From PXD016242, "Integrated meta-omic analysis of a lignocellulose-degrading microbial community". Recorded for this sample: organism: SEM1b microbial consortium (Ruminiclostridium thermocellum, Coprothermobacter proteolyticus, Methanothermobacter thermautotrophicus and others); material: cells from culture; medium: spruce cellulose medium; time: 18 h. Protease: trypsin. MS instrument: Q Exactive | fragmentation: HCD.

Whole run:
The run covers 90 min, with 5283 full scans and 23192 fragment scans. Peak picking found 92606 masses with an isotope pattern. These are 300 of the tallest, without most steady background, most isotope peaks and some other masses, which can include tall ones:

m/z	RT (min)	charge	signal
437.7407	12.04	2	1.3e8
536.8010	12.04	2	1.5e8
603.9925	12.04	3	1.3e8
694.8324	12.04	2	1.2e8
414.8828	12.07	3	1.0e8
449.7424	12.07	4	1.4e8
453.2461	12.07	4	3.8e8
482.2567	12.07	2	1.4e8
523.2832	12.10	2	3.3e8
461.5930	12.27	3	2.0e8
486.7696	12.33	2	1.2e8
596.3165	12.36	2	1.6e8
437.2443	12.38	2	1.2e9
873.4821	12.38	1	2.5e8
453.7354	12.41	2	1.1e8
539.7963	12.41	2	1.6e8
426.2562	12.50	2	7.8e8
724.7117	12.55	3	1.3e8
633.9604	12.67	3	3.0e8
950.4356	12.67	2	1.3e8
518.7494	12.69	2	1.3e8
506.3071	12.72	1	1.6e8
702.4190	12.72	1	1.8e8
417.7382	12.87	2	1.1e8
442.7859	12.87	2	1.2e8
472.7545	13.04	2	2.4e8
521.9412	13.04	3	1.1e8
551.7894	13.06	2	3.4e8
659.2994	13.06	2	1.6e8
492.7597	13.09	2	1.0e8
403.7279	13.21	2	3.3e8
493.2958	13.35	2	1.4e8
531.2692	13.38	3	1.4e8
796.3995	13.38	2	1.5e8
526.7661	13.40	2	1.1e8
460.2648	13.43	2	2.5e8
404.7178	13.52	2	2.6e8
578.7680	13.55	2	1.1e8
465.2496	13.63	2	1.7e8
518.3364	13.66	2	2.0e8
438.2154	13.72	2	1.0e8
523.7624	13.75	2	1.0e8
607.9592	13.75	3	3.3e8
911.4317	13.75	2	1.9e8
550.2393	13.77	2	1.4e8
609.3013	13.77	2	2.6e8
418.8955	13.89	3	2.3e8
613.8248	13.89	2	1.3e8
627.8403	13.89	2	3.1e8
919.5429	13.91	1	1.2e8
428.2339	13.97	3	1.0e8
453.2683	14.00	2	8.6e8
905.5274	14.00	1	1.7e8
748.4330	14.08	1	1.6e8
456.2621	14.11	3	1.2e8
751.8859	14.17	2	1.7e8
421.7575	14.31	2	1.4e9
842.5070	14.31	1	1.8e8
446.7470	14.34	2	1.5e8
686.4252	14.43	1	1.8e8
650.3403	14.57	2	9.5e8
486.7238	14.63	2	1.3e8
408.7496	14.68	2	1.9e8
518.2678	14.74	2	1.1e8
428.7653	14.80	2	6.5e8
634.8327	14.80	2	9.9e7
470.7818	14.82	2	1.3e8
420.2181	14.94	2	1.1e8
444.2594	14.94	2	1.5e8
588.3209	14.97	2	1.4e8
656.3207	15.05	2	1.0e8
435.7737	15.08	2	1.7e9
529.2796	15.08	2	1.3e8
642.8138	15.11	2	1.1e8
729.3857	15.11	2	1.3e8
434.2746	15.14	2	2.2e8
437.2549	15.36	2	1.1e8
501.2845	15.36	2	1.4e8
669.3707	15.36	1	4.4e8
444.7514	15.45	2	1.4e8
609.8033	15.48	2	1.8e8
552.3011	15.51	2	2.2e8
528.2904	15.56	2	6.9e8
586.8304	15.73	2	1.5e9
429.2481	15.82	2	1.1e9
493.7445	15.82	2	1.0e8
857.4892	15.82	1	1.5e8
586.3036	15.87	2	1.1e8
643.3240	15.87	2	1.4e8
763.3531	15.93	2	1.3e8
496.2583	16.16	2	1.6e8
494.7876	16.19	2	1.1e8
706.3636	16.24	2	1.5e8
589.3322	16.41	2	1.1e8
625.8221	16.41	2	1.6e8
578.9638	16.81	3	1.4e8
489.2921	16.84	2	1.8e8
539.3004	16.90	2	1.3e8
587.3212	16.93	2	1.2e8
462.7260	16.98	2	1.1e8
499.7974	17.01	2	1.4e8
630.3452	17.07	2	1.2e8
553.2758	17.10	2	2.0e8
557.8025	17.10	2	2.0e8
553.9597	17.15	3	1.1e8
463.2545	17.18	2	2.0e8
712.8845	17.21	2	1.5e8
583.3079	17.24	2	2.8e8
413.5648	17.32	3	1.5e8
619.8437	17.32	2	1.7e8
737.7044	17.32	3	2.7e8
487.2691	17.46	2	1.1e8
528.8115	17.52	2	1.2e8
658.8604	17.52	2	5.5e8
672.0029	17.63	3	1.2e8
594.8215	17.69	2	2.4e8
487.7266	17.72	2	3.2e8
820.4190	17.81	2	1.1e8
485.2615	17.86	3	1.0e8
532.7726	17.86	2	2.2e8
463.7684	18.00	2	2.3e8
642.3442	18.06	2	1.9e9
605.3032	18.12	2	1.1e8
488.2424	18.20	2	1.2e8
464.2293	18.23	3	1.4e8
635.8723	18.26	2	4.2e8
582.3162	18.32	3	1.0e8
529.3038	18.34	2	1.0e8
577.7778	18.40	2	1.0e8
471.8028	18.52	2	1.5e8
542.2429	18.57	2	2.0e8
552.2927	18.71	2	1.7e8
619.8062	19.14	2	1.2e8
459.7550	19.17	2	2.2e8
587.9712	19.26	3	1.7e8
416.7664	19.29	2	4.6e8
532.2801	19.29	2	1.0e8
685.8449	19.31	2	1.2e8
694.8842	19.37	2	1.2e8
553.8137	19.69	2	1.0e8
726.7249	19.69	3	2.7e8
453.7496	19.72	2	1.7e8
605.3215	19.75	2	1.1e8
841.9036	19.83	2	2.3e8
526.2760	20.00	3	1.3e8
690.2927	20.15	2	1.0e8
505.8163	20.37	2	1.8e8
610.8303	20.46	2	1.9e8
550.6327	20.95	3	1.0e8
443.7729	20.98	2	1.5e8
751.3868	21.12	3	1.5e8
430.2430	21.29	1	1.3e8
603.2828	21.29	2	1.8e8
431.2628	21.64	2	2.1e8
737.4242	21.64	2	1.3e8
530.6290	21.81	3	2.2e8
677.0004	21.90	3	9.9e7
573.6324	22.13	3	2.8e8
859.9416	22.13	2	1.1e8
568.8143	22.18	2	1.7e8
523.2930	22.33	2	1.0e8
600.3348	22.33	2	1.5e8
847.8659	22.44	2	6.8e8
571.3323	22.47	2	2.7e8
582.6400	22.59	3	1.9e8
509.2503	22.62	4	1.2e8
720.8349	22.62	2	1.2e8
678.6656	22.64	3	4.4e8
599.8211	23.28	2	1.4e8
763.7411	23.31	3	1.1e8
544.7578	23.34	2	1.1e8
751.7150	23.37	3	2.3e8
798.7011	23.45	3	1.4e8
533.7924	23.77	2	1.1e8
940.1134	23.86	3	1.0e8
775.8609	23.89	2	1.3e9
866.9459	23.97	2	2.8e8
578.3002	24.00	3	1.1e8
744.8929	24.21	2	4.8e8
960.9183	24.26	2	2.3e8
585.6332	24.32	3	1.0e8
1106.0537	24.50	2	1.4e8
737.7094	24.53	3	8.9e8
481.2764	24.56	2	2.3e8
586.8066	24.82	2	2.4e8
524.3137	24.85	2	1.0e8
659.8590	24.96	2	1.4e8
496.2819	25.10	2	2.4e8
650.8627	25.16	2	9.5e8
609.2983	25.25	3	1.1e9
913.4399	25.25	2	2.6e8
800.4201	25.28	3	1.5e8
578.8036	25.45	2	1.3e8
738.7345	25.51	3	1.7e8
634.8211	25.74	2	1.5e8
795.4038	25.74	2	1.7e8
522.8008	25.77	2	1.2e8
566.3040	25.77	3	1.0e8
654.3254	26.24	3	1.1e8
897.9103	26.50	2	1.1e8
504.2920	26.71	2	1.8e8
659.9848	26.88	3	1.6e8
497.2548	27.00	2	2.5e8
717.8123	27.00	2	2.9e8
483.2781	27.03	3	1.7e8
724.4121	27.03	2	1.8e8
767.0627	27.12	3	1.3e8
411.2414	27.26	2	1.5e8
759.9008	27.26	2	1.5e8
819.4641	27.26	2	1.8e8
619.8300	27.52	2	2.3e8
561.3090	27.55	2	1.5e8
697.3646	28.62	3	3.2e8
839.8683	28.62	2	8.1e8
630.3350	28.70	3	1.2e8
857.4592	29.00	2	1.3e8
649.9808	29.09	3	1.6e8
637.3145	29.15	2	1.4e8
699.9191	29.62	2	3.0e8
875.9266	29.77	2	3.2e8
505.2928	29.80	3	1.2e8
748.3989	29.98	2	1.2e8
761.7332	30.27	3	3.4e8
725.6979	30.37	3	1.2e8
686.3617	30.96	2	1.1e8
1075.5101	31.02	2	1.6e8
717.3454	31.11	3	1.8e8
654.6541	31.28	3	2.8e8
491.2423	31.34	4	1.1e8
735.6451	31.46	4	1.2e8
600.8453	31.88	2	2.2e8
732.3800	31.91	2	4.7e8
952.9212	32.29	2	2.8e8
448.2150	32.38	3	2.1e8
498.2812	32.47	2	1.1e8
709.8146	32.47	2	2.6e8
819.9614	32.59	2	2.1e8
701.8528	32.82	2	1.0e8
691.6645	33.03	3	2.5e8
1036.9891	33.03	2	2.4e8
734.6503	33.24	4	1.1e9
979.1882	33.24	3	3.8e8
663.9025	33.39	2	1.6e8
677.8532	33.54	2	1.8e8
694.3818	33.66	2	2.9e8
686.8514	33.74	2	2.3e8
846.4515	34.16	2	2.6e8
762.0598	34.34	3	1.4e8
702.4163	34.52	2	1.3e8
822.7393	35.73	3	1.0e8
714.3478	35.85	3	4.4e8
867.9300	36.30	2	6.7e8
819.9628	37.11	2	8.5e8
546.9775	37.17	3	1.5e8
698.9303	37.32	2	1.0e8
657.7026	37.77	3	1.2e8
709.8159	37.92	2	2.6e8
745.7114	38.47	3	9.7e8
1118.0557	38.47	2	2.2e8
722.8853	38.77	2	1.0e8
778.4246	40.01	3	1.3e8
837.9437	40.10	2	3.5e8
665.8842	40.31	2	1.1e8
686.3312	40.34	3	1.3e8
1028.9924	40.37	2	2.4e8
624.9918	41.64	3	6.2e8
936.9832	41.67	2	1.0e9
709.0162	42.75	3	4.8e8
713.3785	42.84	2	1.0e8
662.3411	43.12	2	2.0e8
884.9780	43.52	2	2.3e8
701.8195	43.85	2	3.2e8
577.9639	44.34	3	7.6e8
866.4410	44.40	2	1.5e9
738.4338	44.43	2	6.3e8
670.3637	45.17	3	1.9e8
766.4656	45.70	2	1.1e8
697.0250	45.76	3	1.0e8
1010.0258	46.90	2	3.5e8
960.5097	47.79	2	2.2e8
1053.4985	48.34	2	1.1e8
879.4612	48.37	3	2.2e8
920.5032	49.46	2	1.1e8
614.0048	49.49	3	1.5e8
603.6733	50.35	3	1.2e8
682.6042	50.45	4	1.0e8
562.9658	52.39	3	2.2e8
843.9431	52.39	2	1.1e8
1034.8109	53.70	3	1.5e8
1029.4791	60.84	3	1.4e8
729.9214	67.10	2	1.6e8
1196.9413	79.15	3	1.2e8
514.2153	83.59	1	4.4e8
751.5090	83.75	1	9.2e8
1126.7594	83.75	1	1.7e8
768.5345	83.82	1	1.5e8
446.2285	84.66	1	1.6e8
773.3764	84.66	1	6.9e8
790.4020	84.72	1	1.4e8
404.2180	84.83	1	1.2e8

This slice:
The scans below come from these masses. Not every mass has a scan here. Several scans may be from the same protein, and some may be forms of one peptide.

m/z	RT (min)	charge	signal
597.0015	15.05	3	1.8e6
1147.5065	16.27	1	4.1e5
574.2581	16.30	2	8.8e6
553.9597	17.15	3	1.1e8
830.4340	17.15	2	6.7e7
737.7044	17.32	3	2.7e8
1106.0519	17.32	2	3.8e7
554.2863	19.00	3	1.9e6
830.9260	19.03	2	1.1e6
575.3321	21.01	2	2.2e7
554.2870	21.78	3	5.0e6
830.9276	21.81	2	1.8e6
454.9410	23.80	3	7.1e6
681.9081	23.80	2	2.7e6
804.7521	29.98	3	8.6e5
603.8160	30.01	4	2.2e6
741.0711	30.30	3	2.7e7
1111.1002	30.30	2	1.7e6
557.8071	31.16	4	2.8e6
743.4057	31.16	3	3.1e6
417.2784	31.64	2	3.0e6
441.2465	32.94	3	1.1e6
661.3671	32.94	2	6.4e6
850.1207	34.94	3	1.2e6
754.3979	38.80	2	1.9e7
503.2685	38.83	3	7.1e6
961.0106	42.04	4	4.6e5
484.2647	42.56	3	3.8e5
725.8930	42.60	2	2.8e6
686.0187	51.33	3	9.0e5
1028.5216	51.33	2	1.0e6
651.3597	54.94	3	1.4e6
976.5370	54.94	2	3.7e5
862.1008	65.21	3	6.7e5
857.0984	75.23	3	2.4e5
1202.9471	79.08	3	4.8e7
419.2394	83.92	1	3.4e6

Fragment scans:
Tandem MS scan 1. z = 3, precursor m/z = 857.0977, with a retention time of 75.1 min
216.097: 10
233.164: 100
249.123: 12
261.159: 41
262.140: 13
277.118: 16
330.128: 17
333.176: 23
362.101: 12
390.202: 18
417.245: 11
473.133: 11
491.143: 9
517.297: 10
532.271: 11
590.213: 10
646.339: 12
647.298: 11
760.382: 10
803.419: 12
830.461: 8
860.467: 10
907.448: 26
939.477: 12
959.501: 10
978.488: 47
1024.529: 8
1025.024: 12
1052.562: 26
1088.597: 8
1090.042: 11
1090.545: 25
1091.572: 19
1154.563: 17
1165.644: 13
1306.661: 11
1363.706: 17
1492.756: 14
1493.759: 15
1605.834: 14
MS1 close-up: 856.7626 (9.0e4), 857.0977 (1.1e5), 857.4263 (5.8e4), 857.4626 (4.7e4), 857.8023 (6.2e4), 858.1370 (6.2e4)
ID: LFEMDDVILEFEKEAIEAIADK as its M+1 isotope (confidence 0.99)
Source protein: ATP-dependent Clp protease ATP-binding subunit ClpX (clpX, A3DJ11, Acetivibrio thermocellus)
Explained peaks:
233.164  a2
249.123  internal FE-28
261.159  b2
262.140  y2
277.118  internal FE
330.128  internal DDV
333.176  y3
362.101  internal MDD
390.202  b3
491.143  internal EMDD
517.297  y5
646.339  y6
803.419  y14^2+
830.461  y8
959.501  y9
1024.529  y18^2+
1025.024  y18^2+ isotope
1090.042  y19^2+
1090.545  y19^2+ isotope
1154.563  y20^2+
1363.706  y12
1492.756  y13
1493.759  y13 isotope
1605.834  y14

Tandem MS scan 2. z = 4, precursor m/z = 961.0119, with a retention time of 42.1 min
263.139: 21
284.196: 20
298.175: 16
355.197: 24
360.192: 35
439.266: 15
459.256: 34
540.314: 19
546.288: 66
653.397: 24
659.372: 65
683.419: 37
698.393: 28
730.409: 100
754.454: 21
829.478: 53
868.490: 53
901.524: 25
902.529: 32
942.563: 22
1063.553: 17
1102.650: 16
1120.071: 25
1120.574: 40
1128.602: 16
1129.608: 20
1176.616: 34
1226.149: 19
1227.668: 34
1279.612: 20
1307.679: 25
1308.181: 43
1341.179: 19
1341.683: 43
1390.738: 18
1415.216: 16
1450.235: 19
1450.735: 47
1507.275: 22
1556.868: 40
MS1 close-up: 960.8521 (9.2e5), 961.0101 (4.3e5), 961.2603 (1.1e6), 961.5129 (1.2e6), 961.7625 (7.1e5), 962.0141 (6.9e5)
ID: unidentified

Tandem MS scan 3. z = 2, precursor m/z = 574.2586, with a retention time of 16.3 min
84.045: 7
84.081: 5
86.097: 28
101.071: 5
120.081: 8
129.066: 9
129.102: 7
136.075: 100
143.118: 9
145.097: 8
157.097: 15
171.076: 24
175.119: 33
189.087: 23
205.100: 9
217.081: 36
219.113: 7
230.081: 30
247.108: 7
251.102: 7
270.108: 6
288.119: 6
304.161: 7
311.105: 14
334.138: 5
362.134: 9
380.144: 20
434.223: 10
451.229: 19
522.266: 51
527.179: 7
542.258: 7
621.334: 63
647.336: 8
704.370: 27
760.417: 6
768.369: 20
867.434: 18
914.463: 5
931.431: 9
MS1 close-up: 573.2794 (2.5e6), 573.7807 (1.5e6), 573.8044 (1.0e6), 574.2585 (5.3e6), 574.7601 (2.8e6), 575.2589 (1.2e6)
ID: TDYM[+15.9949]VAFER (confidence 0.99)
Source protein: Pyrophosphate--fructose 6-phosphate 1-phosphotransferase (pfp, A3DCA6, Acetivibrio thermocellus)
Explained peaks:
84.045  imm E-18
120.081  imm F
136.075  imm Y
175.119  y1
189.087  a2
217.081  b2
219.113  internal AF
304.161  y2
311.105  internal YM[+15.9949]
362.134  b3-18
380.144  b3
451.229  y3
522.266  y4
527.179  b4
542.258  precursor-64^2+
621.334  y5
704.370  y6-64
768.369  y6
867.434  y7-64
931.431  y7

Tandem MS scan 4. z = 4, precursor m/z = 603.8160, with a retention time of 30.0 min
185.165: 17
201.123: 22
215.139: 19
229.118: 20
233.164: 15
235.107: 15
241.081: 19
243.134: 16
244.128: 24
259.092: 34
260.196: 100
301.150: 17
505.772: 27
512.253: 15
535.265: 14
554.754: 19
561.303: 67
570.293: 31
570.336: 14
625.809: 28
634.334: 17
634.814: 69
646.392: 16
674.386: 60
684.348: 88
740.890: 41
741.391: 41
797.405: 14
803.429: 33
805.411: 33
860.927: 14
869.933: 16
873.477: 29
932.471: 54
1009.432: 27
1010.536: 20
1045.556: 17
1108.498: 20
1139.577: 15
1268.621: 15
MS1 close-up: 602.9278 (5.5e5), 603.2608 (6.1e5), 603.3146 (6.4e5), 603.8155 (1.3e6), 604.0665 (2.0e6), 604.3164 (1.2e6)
ID: KDFLGIEELVEEHNIRDDLK (confidence 0.99)
Source protein: ATP phosphoribosyltransferase regulatory subunit (hisZ, A3DJE9, Acetivibrio thermocellus)
Explained peaks:
201.123  internal VE-28
215.139  internal IE-28
229.118  internal VE
241.081  internal EE-18
243.134  internal IE
244.128  b2
259.092  internal EE
260.196  y2
505.772  y8^2+
561.303  b5
570.293  y9^2+
625.809  y10-18^2+
634.814  y10^2+
646.392  a6
674.386  b6
684.348  y11^2+
740.890  y12^2+
741.391  y12^2+ isotope
803.429  b7
805.411  y13^2+
860.927  y14-18^2+
869.933  y14^2+
873.477  y7
932.471  b8
1010.536  y8
1045.556  b9
1139.577  y9
1268.621  y10

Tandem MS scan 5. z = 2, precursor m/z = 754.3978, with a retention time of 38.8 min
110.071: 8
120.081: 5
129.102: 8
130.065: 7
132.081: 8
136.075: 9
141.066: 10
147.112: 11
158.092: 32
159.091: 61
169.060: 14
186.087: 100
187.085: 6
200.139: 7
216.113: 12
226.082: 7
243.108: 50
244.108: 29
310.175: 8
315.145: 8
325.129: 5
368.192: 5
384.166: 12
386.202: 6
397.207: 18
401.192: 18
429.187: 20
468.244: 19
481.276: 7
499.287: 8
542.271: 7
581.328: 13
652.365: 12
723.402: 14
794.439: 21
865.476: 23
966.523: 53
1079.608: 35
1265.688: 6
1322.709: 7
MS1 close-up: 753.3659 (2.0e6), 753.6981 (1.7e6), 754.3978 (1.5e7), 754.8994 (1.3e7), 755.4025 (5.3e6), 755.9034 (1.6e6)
ID: NAGWLTAAAALASYK (confidence 0.99)
Source protein: Pyrophosphate--fructose 6-phosphate 1-phosphotransferase (pfp, A3DCA6, Acetivibrio thermocellus)
Explained peaks:
129.102  y1-18
136.075  imm Y
147.112  y1
158.092  a2
159.091  imm W
169.060  b2-17
186.087  b2
216.113  internal GW-28
226.082  b3-17
243.108  b3
244.108  internal GW
310.175  y2
315.145  internal AGW
397.207  y3
401.192  a4
429.187  b4
468.244  y4
542.271  b5
581.328  y5
652.365  y6
723.402  y7
794.439  y8
865.476  y9
966.523  y10
1079.608  y11
1265.688  y12
1322.709  y13

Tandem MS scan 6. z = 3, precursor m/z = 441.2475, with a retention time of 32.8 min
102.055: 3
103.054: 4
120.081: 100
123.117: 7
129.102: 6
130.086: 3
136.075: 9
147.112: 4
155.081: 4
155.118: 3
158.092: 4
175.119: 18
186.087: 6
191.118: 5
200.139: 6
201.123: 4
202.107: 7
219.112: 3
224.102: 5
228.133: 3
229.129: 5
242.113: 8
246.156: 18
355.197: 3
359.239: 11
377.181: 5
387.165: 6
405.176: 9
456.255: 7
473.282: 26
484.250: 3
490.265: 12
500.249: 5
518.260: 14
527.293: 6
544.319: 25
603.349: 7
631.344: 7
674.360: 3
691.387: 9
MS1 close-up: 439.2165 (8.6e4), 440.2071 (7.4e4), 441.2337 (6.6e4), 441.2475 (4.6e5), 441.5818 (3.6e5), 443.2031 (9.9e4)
ID: LPGSYLFANIAR (confidence 0.99)
Source protein: LL-diaminopimelate aminotransferase (dapL1, L7VMI1, Thermoclostridium stercorarium)
Explained peaks:
120.081  imm F
136.075  imm Y
155.081  internal PG
158.092  y1-17
175.119  y1
186.087  internal AN
191.118  internal FA-28
200.139  internal NI-28
219.112  internal FA
224.102  internal PGS-18
228.133  internal NI
229.129  y2-17
242.113  internal PGS
246.156  y2
355.197  b4
359.239  y3
405.176  internal PGSY
456.255  y4-17
473.282  y4
490.265  a5
500.249  b5-18
518.260  b5
527.293  y5-17
544.319  y5
603.349  a6
631.344  b6
674.360  y6-17
691.387  y6

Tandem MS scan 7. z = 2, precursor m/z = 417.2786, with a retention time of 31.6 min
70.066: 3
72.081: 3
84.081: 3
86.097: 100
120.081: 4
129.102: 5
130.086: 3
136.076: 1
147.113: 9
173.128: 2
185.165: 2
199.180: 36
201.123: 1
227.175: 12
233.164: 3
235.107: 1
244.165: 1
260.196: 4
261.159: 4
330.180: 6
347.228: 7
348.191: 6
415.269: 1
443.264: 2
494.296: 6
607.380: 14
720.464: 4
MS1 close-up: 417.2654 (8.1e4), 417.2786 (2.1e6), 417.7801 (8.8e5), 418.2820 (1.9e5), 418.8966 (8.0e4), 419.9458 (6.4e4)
ID: LLLFSIK (confidence 0.99)
Source protein: UDP-N-acetylmuramoylalanine--D-glutamate ligase (murD, L7VPX8, Thermoclostridium stercorarium)
Explained peaks:
84.081  imm K-17
86.097  imm L/I
120.081  imm F
129.102  y1-18
130.086  y1-17
147.113  y1
173.128  internal SI-28
199.180  a2
201.123  internal SI
227.175  b2
233.164  internal LF-28
235.107  internal FS
260.196  y2
261.159  internal LF
330.180  internal LFS-18
347.228  y3
348.191  internal LFS
494.296  y4
607.380  y5
720.464  y6

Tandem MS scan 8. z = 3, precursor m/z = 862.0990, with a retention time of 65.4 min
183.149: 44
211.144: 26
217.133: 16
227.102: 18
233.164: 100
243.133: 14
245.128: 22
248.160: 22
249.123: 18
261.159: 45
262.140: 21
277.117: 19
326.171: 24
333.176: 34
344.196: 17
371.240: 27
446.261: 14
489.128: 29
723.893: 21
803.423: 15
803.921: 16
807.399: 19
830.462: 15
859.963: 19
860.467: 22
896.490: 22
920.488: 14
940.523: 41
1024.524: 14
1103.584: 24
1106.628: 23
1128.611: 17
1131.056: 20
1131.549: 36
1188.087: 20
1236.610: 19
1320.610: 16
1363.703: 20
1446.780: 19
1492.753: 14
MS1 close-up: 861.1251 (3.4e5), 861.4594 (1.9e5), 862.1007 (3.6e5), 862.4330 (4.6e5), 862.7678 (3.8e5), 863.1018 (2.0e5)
ID: LFEM[+15.9949]DDVILEFEKEAIEAIADK (confidence 0.90)
Source protein: ATP-dependent Clp protease ATP-binding subunit ClpX (clpX, A3DJ11, Acetivibrio thermocellus)
Explained peaks:
233.164  a2
261.159  b2
262.140  y2
333.176  y3
446.261  y4
803.423  y14^2+
803.921  y14^2+ isotope
830.462  y8
859.963  y15^2+
860.467  y15^2+ isotope
1024.524  y18^2+
1363.703  y12
1492.753  y13

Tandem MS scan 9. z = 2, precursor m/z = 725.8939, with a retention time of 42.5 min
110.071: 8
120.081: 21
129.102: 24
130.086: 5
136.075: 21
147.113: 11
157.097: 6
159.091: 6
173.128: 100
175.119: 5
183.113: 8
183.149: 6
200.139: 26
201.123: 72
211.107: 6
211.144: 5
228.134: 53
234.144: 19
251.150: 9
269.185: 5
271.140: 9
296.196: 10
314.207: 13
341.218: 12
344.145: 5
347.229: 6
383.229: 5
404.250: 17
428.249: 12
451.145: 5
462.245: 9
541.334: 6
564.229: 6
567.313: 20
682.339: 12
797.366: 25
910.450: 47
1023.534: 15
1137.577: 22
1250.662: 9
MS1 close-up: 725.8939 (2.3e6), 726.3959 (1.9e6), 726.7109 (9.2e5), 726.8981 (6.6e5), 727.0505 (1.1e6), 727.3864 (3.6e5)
ID: SIINILDDYGLSK (confidence 0.99)
Source protein: ATP phosphoribosyltransferase regulatory subunit (hisZ, A3DJE9, Acetivibrio thermocellus)
Explained peaks:
129.102  y1-18
130.086  y1-17
136.075  imm Y
147.113  y1
173.128  a2
183.113  b2-18
200.139  internal IN-28
201.123  b2
228.134  internal IN
234.144  y2
296.196  b3-18
314.207  b3
341.218  internal IIN
344.145  internal LDD
347.229  y3
404.250  y4
428.249  b4
451.145  internal DDYG
541.334  b5
567.313  y5
682.339  y6
797.366  y7
910.450  y8
1023.534  y9
1137.577  y10
1250.662  y11

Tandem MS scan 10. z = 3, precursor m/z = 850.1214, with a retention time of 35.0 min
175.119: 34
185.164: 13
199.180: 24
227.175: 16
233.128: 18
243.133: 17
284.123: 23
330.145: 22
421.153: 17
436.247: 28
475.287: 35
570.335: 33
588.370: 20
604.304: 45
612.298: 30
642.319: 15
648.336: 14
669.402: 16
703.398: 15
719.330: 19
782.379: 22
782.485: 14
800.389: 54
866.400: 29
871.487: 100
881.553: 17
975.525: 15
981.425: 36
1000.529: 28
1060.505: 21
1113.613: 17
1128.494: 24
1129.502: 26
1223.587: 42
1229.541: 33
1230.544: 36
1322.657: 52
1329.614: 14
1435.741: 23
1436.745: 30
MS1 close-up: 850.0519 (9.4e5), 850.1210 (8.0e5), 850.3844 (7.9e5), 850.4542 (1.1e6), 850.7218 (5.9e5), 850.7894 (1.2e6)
ID: VALETLEHGTDGVLIEPADISQIK (confidence 0.90)
Source protein: 3-dehydroquinate synthase (aroB', O26680, Methanothermobacter thermautotrophicus)
Explained peaks:
284.123  internal PAD
436.247  y8^2+
475.287  y4
588.370  y5
612.298  b12^2+
703.398  y6
871.487  y8
1000.529  y9
1113.613  y10
1223.587  b12
1322.657  b13
1435.741  b14
1436.745  b14 isotope
Looks chimeric with: RQDEIGTPYC[+57.0215]VTFDFDSLNDR, 3+, precursor 850.05. Ions: y1 175.119, y5 604.304, b5 642.319, y6 719.330, b7 800.389, y7 866.400, y8 981.425, b9 1060.505, y9 1128.494, y10 1229.541

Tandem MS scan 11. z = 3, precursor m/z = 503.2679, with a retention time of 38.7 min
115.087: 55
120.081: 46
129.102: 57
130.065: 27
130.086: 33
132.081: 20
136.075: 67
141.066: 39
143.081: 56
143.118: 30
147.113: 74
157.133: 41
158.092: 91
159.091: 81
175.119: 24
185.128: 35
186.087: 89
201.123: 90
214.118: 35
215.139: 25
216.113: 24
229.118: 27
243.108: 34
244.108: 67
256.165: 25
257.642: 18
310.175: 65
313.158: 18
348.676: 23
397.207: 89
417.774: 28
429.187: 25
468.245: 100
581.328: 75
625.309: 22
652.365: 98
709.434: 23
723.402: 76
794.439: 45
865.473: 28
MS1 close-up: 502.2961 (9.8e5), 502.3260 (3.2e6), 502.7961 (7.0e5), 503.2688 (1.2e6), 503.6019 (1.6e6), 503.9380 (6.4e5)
The same neutral mass as scan 5, at another charge and at about the same time. Recurring here: that scan's y2, y3, y4, y5, y6, y7, y8 and y9.
ID: NAGWLTAAAALASYK (confidence 0.99)
Source protein: Pyrophosphate--fructose 6-phosphate 1-phosphotransferase (pfp, A3DCA6, Acetivibrio thermocellus)
Explained peaks:
115.087  internal AA-28
129.102  y1-18
130.086  y1-17
136.075  imm Y
143.081  internal AA
147.113  y1
157.133  internal AL-28
158.092  a2
159.091  imm W
185.128  internal AL
186.087  b2
214.118  internal AAA
215.139  internal LT
216.113  internal GW-28
243.108  b3
244.108  internal GW
256.165  internal AAL
310.175  y2
397.207  y3
429.187  b4
468.245  y4
581.328  y5
625.309  b6-18
652.365  y6
723.402  y7
794.439  y8
865.473  y9

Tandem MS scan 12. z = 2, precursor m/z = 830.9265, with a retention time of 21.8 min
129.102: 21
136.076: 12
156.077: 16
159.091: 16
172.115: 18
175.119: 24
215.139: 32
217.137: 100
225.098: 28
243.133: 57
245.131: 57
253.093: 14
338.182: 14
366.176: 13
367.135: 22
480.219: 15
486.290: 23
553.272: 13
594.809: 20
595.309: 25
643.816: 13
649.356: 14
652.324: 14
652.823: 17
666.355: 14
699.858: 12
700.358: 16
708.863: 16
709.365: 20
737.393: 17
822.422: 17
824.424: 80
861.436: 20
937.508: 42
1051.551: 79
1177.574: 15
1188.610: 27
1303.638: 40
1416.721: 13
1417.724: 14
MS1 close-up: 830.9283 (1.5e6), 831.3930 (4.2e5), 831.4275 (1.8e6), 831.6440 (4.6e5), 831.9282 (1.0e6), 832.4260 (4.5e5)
ID: MIIN[+0.9840]HNISALNTYR (confidence 0.99)
Source protein: Flagellin (fla, L7VMT1, Thermoclostridium stercorarium)
Explained peaks:
136.076  imm Y
175.119  y1
217.137  a2
225.098  internal N[+0.9840]H-28
245.131  b2
253.093  internal N[+0.9840]H
338.182  y2
366.176  internal IN[+0.9840]H
367.135  internal N[+0.9840]HN
480.219  internal IN[+0.9840]HN
553.272  y4
594.809  y10^2+
595.309  y10^2+ isotope
652.324  y11^2+
652.823  y11^2+ isotope
666.355  y5
699.858  y12-18^2+
700.358  y12-18^2+ isotope
708.863  y12^2+
709.365  y12^2+ isotope
737.393  y6
824.424  y7
937.508  y8
1051.551  y9
1188.610  y10
1303.638  y11
1416.721  y12
1417.724  y12 isotope

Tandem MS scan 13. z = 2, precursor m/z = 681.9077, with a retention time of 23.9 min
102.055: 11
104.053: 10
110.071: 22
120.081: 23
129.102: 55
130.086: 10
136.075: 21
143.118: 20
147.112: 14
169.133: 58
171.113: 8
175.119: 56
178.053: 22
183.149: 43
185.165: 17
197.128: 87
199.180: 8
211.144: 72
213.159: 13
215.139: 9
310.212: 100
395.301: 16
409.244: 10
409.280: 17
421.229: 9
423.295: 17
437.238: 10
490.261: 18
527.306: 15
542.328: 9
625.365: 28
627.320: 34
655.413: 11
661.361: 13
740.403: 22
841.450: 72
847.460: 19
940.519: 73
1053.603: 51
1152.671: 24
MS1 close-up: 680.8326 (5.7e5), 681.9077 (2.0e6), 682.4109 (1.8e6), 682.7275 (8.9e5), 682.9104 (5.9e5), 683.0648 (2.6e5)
ID: LPVIVTLHSLDR (confidence 0.99)
Source protein: ATP-dependent Clp protease ATP-binding subunit ClpX (clpX, A3DJ11, Acetivibrio thermocellus)
Explained peaks:
110.071  imm H
169.133  internal PV-28
175.119  y1
183.149  a2
185.165  internal VI-28
197.128  internal PV
211.144  b2
213.159  internal VI
215.139  internal TL
310.212  b3
395.301  a4
409.280  internal PVIV
421.229  y7^2+
423.295  b4
490.261  y4
527.306  y9^2+
625.365  y11^2+
627.320  y5
740.403  y6
841.450  y7
940.519  y8
1053.603  y9
1152.671  y10

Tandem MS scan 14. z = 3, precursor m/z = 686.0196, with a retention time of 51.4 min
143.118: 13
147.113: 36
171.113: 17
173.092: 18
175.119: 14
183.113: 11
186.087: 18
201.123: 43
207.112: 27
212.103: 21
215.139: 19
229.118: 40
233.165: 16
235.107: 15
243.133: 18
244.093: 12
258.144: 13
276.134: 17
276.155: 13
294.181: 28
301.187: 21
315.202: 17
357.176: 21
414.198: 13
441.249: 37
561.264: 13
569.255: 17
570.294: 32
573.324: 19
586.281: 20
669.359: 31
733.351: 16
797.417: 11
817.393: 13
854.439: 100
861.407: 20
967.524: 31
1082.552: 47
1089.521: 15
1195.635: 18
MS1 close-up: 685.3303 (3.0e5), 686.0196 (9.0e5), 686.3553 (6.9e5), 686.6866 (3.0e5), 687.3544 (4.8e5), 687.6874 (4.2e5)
ID: ATGLENFQIDIGQVEFFK (confidence 0.99)
Source protein: ATP phosphoribosyltransferase regulatory subunit (hisZ, A3DJE9, Acetivibrio thermocellus)
Explained peaks:
143.118  internal GL-28
147.113  y1
171.113  internal GL
173.092  b2
186.087  internal GQ
201.123  internal ID-28
212.103  b3-18
215.139  internal LE-28
229.118  internal ID
243.133  internal LE
244.093  internal EN
276.134  internal FQ
294.181  y2
357.176  internal LEN
414.198  internal GLEN
441.249  y3
569.255  b6-17
570.294  y4
586.281  b6
669.359  y5
733.351  b7
797.417  y6
854.439  y7
861.407  b8
967.524  y8
1082.552  y9
1089.521  b10
1195.635  y10

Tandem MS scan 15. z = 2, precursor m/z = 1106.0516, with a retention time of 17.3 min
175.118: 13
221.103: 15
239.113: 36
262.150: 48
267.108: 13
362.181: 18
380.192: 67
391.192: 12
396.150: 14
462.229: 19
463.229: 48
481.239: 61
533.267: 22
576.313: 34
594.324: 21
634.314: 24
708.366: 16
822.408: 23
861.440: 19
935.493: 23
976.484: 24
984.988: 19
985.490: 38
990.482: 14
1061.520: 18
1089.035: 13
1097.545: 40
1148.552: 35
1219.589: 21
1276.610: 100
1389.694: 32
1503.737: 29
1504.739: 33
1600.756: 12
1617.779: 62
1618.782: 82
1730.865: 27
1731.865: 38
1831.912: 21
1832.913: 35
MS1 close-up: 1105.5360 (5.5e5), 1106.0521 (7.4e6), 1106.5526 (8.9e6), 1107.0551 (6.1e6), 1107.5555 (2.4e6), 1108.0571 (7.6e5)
ID: LEHTINNLGASAENLTAAESR (confidence 0.99)
Source protein: Flagellin (fla, L7VMT1, Thermoclostridium stercorarium)
Explained peaks:
175.118  y1
221.103  internal HT-18
239.113  internal HT
262.150  y2
267.108  internal EH
362.181  b3-18
380.192  b3
391.192  y3
462.229  y4
463.229  b4-18
481.239  b4
533.267  y5
576.313  b5-18
594.324  b5
634.314  y6
708.366  b6
822.408  b7
861.440  y8
935.493  b8
976.484  y19-17^2+
984.988  y19^2+
985.490  y19^2+ isotope
990.482  y9
1061.520  y10
1097.545  precursor-17^2+
1148.552  y11
1219.589  y12
1276.610  y13
1389.694  y14
1503.737  y15
1504.739  y15 isotope
1600.756  y16-17
1617.779  y16
1618.782  y16 isotope
1730.865  y17
1731.865  b17-18
1831.912  y18
1832.913  y18 isotope

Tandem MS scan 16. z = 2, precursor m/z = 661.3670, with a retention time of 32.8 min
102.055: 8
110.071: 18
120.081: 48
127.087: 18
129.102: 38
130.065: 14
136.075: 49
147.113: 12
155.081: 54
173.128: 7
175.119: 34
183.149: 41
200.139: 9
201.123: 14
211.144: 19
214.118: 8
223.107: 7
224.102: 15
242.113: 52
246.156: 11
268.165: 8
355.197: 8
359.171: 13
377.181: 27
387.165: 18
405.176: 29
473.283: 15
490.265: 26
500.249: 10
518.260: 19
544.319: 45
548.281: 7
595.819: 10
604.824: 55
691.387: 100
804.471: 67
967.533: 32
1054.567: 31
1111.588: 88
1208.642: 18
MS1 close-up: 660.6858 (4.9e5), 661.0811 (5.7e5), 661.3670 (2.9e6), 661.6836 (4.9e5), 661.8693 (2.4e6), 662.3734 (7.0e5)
The same neutral mass as scan 6, at another charge and at about the same time. The peaks in common include scan 6's b4, b5, y1, y2, y4, y5 and y6.
ID: LPGSYLFANIAR (confidence 0.99)
Source protein: LL-diaminopimelate aminotransferase (dapL1, L7VMI1, Thermoclostridium stercorarium)
Explained peaks:
120.081  imm F
127.087  internal PG-28
136.075  imm Y
155.081  internal PG
175.119  y1
183.149  a2
211.144  b2
224.102  internal PGS-18
242.113  internal PGS
246.156  y2
268.165  b3
355.197  b4
405.176  internal PGSY
473.283  y4
490.265  a5
500.249  b5-18
518.260  b5
544.319  y5
595.819  y11-18^2+
604.824  y11^2+
691.387  y6
804.471  y7
967.533  y8
1054.567  y9
1111.588  y10
1208.642  y11

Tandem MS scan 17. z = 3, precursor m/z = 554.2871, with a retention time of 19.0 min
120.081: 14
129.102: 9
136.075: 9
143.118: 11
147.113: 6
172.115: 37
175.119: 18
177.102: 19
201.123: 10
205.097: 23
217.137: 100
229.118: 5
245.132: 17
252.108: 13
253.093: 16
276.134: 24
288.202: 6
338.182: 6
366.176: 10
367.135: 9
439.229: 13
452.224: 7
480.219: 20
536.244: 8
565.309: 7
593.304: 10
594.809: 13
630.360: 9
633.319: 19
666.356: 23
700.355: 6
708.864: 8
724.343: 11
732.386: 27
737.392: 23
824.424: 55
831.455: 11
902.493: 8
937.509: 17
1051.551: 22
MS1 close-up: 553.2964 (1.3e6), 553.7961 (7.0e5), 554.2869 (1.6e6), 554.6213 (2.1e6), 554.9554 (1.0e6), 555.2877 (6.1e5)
Same neutral mass as scan 12, at another charge, but 3 min earlier. Recurring here: scan 12's y2, y5, y6, y7, y8, y9, y10^2+ and y12^2+.
ID: MIIN[+0.9840]HNISALNTYR (confidence 0.95)
Source protein: Flagellin (fla, L7VMT1, Thermoclostridium stercorarium)
Explained peaks:
136.075  imm Y
175.119  y1
201.123  internal IS
217.137  a2
229.118  internal IN[+0.9840]
245.132  b2
252.108  internal HN
253.093  internal N[+0.9840]H
338.182  y2
366.176  internal IN[+0.9840]H
367.135  internal N[+0.9840]HN
439.229  y3
452.224  internal HNIS
480.219  internal IN[+0.9840]HN
536.244  y4-17
594.809  y10^2+
666.356  y5
700.355  y12-17^2+
708.864  y12^2+
724.343  b6
737.392  y6
824.424  y7
937.509  y8
1051.551  y9

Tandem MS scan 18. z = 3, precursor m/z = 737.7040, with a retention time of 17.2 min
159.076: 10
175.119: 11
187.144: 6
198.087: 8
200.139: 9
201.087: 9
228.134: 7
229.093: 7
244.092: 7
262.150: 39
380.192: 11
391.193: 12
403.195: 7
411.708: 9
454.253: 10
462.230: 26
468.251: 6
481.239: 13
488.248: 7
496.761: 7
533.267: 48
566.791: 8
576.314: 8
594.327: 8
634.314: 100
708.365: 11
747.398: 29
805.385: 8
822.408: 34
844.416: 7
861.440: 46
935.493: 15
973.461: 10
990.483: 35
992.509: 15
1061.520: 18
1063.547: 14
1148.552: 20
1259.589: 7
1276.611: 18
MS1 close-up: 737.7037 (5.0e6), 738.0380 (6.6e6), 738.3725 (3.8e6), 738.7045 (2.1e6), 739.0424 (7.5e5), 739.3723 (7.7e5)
The same neutral mass as scan 15, at another charge and at about the same time. Shared peaks include scan 15's y4, y5, y6, y8, y9, y10, y11 and y13.
ID: LEHTINNLGASAENLTAAESR (confidence 0.99)
Source protein: Flagellin (fla, L7VMT1, Thermoclostridium stercorarium)
Explained peaks:
159.076  internal AS
175.119  y1
200.139  internal IN-28
201.087  internal AE
228.134  internal IN
229.093  internal NN
244.092  internal EN
262.150  y2
380.192  b3
391.193  y3
403.195  b7-17^2+
411.708  b7^2+
462.230  y4
468.251  b8^2+
481.239  b4
488.248  b9-17^2+
496.761  b9^2+
533.267  y5
566.791  b11-18^2+
576.314  b5-18
594.327  b5
634.314  y6
708.365  b6
747.398  y7
805.385  b7-17
822.408  b7
844.416  y8-17
861.440  y8
935.493  b8
973.461  y9-17
990.483  y9
992.509  b9
1061.520  y10
1063.547  b10
1148.552  y11
1259.589  y13-17
1276.611  y13

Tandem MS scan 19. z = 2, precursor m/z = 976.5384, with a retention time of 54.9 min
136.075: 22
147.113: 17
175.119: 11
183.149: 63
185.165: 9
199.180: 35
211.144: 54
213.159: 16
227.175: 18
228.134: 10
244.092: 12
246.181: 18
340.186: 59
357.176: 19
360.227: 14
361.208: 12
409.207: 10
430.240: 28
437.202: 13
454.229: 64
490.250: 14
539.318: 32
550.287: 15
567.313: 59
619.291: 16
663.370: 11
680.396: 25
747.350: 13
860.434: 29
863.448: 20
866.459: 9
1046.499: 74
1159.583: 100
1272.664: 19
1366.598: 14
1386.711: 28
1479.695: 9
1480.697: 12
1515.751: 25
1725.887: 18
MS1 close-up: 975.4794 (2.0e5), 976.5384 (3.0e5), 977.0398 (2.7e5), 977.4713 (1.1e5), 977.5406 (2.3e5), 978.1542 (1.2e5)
ID: IIPLENIIADLQEEDVK (confidence 0.90)
Source protein: 3-dehydroquinate synthase (aroB', O26680, Methanothermobacter thermautotrophicus)
Explained peaks:
147.113  y1
183.149  internal IP-28
199.180  a2
211.144  internal IP
227.175  b2
228.134  internal NI
244.092  internal EN
246.181  y2
340.186  internal PLE
357.176  internal LEN
361.208  y3
454.229  internal PLEN
490.250  y4
567.313  internal PLENI
619.291  y5
663.370  b6-17
680.396  b6
747.350  y6
860.434  y7
863.448  y15^2+
1046.499  y9
1159.583  y10
1272.664  y11
1386.711  y12
1515.751  y13
1725.887  y15

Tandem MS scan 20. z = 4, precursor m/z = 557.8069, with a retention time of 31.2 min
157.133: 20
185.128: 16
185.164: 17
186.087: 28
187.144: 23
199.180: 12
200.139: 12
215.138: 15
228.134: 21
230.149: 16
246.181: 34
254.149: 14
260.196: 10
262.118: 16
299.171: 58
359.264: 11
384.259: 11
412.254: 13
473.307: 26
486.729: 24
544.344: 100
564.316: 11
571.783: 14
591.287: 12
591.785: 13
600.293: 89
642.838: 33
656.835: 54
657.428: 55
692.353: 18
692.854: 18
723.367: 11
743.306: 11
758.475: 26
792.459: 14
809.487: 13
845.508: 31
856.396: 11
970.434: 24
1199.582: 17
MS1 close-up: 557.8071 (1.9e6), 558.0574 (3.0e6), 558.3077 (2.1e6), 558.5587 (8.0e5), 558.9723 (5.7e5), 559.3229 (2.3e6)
ID: TKDSFGHAQLGGLASTLANIVK (confidence 0.99)
Source protein: Pyrophosphate--fructose 6-phosphate 1-phosphotransferase (pfp, A3DCA6, Acetivibrio thermocellus)
Explained peaks:
157.133  internal LA-28
185.128  internal LA
186.087  internal AN
187.144  internal TL-28
200.139  internal NI-28
215.138  internal TL
228.134  internal NI
230.149  b2
246.181  y2
299.171  internal QLG
359.264  y3
412.254  internal LANI
473.307  y4
486.729  b9^2+
544.344  y5
571.783  b11^2+
591.287  b12-18^2+
591.785  b12-17^2+
600.293  b12^2+
656.835  b13^2+
657.428  y6
692.353  b14^2+
692.854  b14^2+ isotope
758.475  y7
845.508  y8
1199.582  b12

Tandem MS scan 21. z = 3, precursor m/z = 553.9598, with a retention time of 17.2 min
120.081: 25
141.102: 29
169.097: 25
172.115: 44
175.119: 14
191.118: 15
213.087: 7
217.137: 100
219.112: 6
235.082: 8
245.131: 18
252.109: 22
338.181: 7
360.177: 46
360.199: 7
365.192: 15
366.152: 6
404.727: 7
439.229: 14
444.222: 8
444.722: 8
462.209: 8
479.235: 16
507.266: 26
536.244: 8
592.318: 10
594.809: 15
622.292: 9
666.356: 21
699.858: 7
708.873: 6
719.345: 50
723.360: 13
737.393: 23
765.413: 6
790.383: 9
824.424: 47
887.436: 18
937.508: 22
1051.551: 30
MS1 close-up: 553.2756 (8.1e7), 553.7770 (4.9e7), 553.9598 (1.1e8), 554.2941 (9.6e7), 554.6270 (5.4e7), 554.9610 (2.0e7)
Relative to scan 12, this peptide measures about 0.98 Da lighter. Recurring here: that scan's y1, y2, y5, y6, y7, y8, y9 and y10^2+.
ID: MIINHNISALNTYR (confidence 0.99)
Source protein: Flagellin (fla, L7VMT1, Thermoclostridium stercorarium)
Explained peaks:
175.119  y1
217.137  a2
245.131  b2
252.109  internal NH
338.181  y2
360.199  y6-18^2+
365.192  internal INH
366.152  internal NHN
439.229  y3
479.235  internal INHN
536.244  y4-17
594.809  y10^2+
666.356  y5
699.858  y12-17^2+
723.360  b6
737.393  y6
824.424  y7
937.508  y8
1051.551  y9
Looks chimeric with: FAPAPDFGAGR, 2+, precursor 553.28. Ions: b2 219.112, y5 507.266, y6 622.292, y7 719.345, y8 790.383, y9 887.436

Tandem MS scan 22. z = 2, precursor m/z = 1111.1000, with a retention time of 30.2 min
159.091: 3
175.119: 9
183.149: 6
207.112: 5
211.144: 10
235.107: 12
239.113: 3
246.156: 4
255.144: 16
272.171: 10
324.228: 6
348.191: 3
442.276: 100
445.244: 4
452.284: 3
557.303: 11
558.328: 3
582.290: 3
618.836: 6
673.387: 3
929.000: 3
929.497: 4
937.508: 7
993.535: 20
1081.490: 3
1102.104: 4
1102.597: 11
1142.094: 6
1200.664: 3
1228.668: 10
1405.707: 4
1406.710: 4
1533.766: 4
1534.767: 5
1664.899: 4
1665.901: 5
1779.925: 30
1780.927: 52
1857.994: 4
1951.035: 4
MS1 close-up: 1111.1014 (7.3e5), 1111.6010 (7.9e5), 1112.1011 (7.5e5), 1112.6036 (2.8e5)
ID: YALPLIQGESRPPIEDGLPR (confidence 0.99)
Source protein: Pyrophosphate--fructose 6-phosphate 1-phosphotransferase (pfp, A3DCA6, Acetivibrio thermocellus)
Explained peaks:
175.119  y1
183.149  internal LP-28
207.112  a2
211.144  internal LP
235.107  b2
255.144  y2-17
272.171  y2
324.228  internal LPL
348.191  b3
442.276  y4
445.244  b4
452.284  internal PLIQ
557.303  y5
558.328  b5
618.836  y11^2+
929.000  y17-17^2+
929.497  y17-17^2+ isotope
937.508  y17^2+
993.535  y9
1102.104  precursor-18^2+
1102.597  precursor-17^2+
1200.664  a11
1228.668  b11
1405.707  y13-17
1406.710  y13-17 isotope
1533.766  y14-17
1534.767  y14-17 isotope
1664.899  b15
1665.901  b15 isotope
1779.925  b16
1780.927  b16 isotope

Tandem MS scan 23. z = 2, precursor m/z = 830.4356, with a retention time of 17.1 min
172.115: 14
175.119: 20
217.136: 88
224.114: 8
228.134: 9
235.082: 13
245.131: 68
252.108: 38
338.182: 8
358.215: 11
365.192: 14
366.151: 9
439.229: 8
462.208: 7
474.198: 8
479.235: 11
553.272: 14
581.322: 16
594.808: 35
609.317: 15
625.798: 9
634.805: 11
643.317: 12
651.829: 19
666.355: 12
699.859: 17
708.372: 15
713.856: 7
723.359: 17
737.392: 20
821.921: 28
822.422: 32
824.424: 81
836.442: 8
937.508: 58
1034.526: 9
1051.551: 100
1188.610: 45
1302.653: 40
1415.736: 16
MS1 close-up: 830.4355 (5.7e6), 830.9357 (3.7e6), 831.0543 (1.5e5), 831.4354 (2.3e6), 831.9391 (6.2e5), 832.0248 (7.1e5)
The same neutral mass as scan 21, at another charge and at about the same time. Shared peaks include scan 21's y2, y3, y5, y6, y7, y8, y9 and y10^2+.
ID: MIINHNISALNTYR (confidence 0.99)
Source protein: Flagellin (fla, L7VMT1, Thermoclostridium stercorarium)
Explained peaks:
175.119  y1
217.136  a2
224.114  internal NH-28
228.134  internal IN
245.131  b2
252.108  internal NH
338.182  y2
358.215  b3
365.192  internal INH
366.151  internal NHN
439.229  y3
479.235  internal INHN
553.272  y4
581.322  a5
594.808  y10^2+
609.317  b5
643.317  y11-17^2+
651.829  y11^2+
666.355  y5
699.859  y12-17^2+
708.372  y12^2+
723.359  b6
737.392  y6
821.921  precursor-17^2+
822.422  precursor-17^2+ isotope
824.424  y7
836.442  b7
937.508  y8
1034.526  y9-17
1051.551  y9
1188.610  y10
1302.653  y11
1415.736  y12

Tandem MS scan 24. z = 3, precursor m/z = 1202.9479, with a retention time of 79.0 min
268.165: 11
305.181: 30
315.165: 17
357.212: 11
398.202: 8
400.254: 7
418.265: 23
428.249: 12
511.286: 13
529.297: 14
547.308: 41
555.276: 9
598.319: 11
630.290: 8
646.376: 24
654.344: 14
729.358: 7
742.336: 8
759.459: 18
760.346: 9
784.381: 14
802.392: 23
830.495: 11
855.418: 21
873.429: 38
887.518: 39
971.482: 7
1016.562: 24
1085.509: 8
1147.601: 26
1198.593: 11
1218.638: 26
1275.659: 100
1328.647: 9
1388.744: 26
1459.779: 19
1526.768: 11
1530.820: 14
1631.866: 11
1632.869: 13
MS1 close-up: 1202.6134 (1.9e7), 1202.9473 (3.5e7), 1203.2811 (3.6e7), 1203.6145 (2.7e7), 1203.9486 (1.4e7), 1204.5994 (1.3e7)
ID: unidentified
A peptide near this m/z would explain some peaks: ITAAATSGEAPDITQVGSTWTAAIGAM[+15.9949]EGALVELTGK, 3+, precursor 1202.27. Ions: y3 305.181, b4 357.212, y4 418.265, b5 428.249, b6 529.297, y5 547.308, y6 646.376, y7 759.459, b9 802.392, y8 830.495, b10 873.429, y9 887.518, y10 1016.562, b12 1085.509, b13 1198.593, b16 1526.768

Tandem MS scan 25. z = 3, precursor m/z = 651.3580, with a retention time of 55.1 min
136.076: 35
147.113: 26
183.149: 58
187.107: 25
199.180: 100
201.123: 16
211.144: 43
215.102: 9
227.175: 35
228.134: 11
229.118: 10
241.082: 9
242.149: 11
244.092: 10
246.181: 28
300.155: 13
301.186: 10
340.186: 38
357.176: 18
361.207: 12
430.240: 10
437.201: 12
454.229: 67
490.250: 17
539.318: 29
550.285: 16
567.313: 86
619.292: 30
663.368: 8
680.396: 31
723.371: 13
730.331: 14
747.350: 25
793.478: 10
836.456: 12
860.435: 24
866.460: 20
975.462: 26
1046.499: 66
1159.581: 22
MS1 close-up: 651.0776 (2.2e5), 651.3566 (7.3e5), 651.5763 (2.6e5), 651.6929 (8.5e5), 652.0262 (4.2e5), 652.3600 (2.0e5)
Same neutral mass as scan 19, in a different charge state and at about the same time. Shared peaks include that scan's y2, y3, y4, y5, y6, y7, y9 and y10.
ID: IIPLENIIADLQEEDVK (confidence 0.99)
Source protein: 3-dehydroquinate synthase (aroB', O26680, Methanothermobacter thermautotrophicus)
Explained peaks:
147.113  y1
183.149  internal IP-28
187.107  internal DV-28
199.180  a2
201.123  internal DL-28
211.144  internal IP
215.102  internal DV
227.175  b2
228.134  internal NI
229.118  internal DL
242.149  internal LQ
244.092  internal EN
246.181  y2
300.155  internal IAD
340.186  internal PLE
357.176  internal LEN
361.207  y3
454.229  internal PLEN
490.250  y4
567.313  internal PLENI
619.292  y5
663.368  b6-17
680.396  b6
730.331  y6-17
747.350  y6
793.478  b7
860.435  y7
975.462  y8
1046.499  y9
1159.581  y10

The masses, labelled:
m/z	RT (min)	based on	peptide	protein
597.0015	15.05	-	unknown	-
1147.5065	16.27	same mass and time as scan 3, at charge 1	TDYM[+15.9949]VAFER	pfp
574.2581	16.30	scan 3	TDYM[+15.9949]VAFER	pfp
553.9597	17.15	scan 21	MIINHNISALNTYR	fla
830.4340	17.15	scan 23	MIINHNISALNTYR	fla
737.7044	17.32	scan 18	LEHTINNLGASAENLTAAESR	fla
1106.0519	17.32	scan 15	LEHTINNLGASAENLTAAESR	fla
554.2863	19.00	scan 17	MIIN[+0.9840]HNISALNTYR	fla
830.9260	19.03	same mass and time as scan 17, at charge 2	MIIN[+0.9840]HNISALNTYR	fla
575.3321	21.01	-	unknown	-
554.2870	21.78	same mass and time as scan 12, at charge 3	MIIN[+0.9840]HNISALNTYR	fla
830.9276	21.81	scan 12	MIIN[+0.9840]HNISALNTYR	fla
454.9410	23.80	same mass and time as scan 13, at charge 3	LPVIVTLHSLDR	clpX
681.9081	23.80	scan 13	LPVIVTLHSLDR	clpX
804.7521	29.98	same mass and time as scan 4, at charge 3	KDFLGIEELVEEHNIRDDLK	hisZ
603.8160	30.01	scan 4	KDFLGIEELVEEHNIRDDLK	hisZ
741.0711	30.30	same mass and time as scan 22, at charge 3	YALPLIQGESRPPIEDGLPR	pfp
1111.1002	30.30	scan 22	YALPLIQGESRPPIEDGLPR	pfp
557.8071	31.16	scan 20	TKDSFGHAQLGGLASTLANIVK	pfp
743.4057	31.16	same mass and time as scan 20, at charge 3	TKDSFGHAQLGGLASTLANIVK	pfp
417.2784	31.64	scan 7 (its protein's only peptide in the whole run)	LLLFSIK	murD (rests on one peptide)
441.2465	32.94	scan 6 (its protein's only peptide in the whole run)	LPGSYLFANIAR	dapL1 (rests on one peptide)
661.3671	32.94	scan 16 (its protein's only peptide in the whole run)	LPGSYLFANIAR	dapL1 (rests on one peptide)
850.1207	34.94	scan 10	VALETLEHGTDGVLIEPADISQIK	aroB'
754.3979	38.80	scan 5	NAGWLTAAAALASYK	pfp
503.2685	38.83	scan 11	NAGWLTAAAALASYK	pfp
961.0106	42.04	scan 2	unknown	-
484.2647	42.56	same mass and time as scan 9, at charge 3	SIINILDDYGLSK	hisZ
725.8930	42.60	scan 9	SIINILDDYGLSK	hisZ
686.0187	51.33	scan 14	ATGLENFQIDIGQVEFFK	hisZ
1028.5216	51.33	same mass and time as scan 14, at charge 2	ATGLENFQIDIGQVEFFK	hisZ
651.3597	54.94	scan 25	IIPLENIIADLQEEDVK	aroB'
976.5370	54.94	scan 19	IIPLENIIADLQEEDVK	aroB'
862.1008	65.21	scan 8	LFEM[+15.9949]DDVILEFEKEAIEAIADK	clpX
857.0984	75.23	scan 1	LFEMDDVILEFEKEAIEAIADK as its M+1 isotope	clpX
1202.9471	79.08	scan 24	unknown	-
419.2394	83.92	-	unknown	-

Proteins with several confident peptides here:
- Scans 1, 8 and 13: 2 peptides of ATP-dependent Clp protease ATP-binding subunit ClpX (clpX, A3DJ11, Acetivibrio thermocellus). These scans cover residues 303-314 and 335-356 of its 431 residues.
- Scans 3, 5, 11, 20 and 22: 4 peptides of Pyrophosphate--fructose 6-phosphate 1-phosphotransferase (pfp, A3DCA6, Acetivibrio thermocellus). These scans cover residues 192-206, 265-286, 333-341 and 385-404 of its 415 residues.
- Scans 4, 9 and 14: 3 peptides of ATP phosphoribosyltransferase regulatory subunit (hisZ, A3DJE9, Acetivibrio thermocellus). These scans cover residues 152-169, 192-211 and 248-260 of its 418 residues.
- Scans 10, 19 and 25: 2 peptides of 3-dehydroquinate synthase (aroB', O26680, Methanothermobacter thermautotrophicus). These scans cover residues 129-145 and 158-181 of its 374 residues.
- Scans 12, 15, 17, 18, 21 and 23: 2 peptides of Flagellin (fla, L7VMT1, Thermoclostridium stercorarium). These scans cover residues 1-14 and 352-372 of its 414 residues.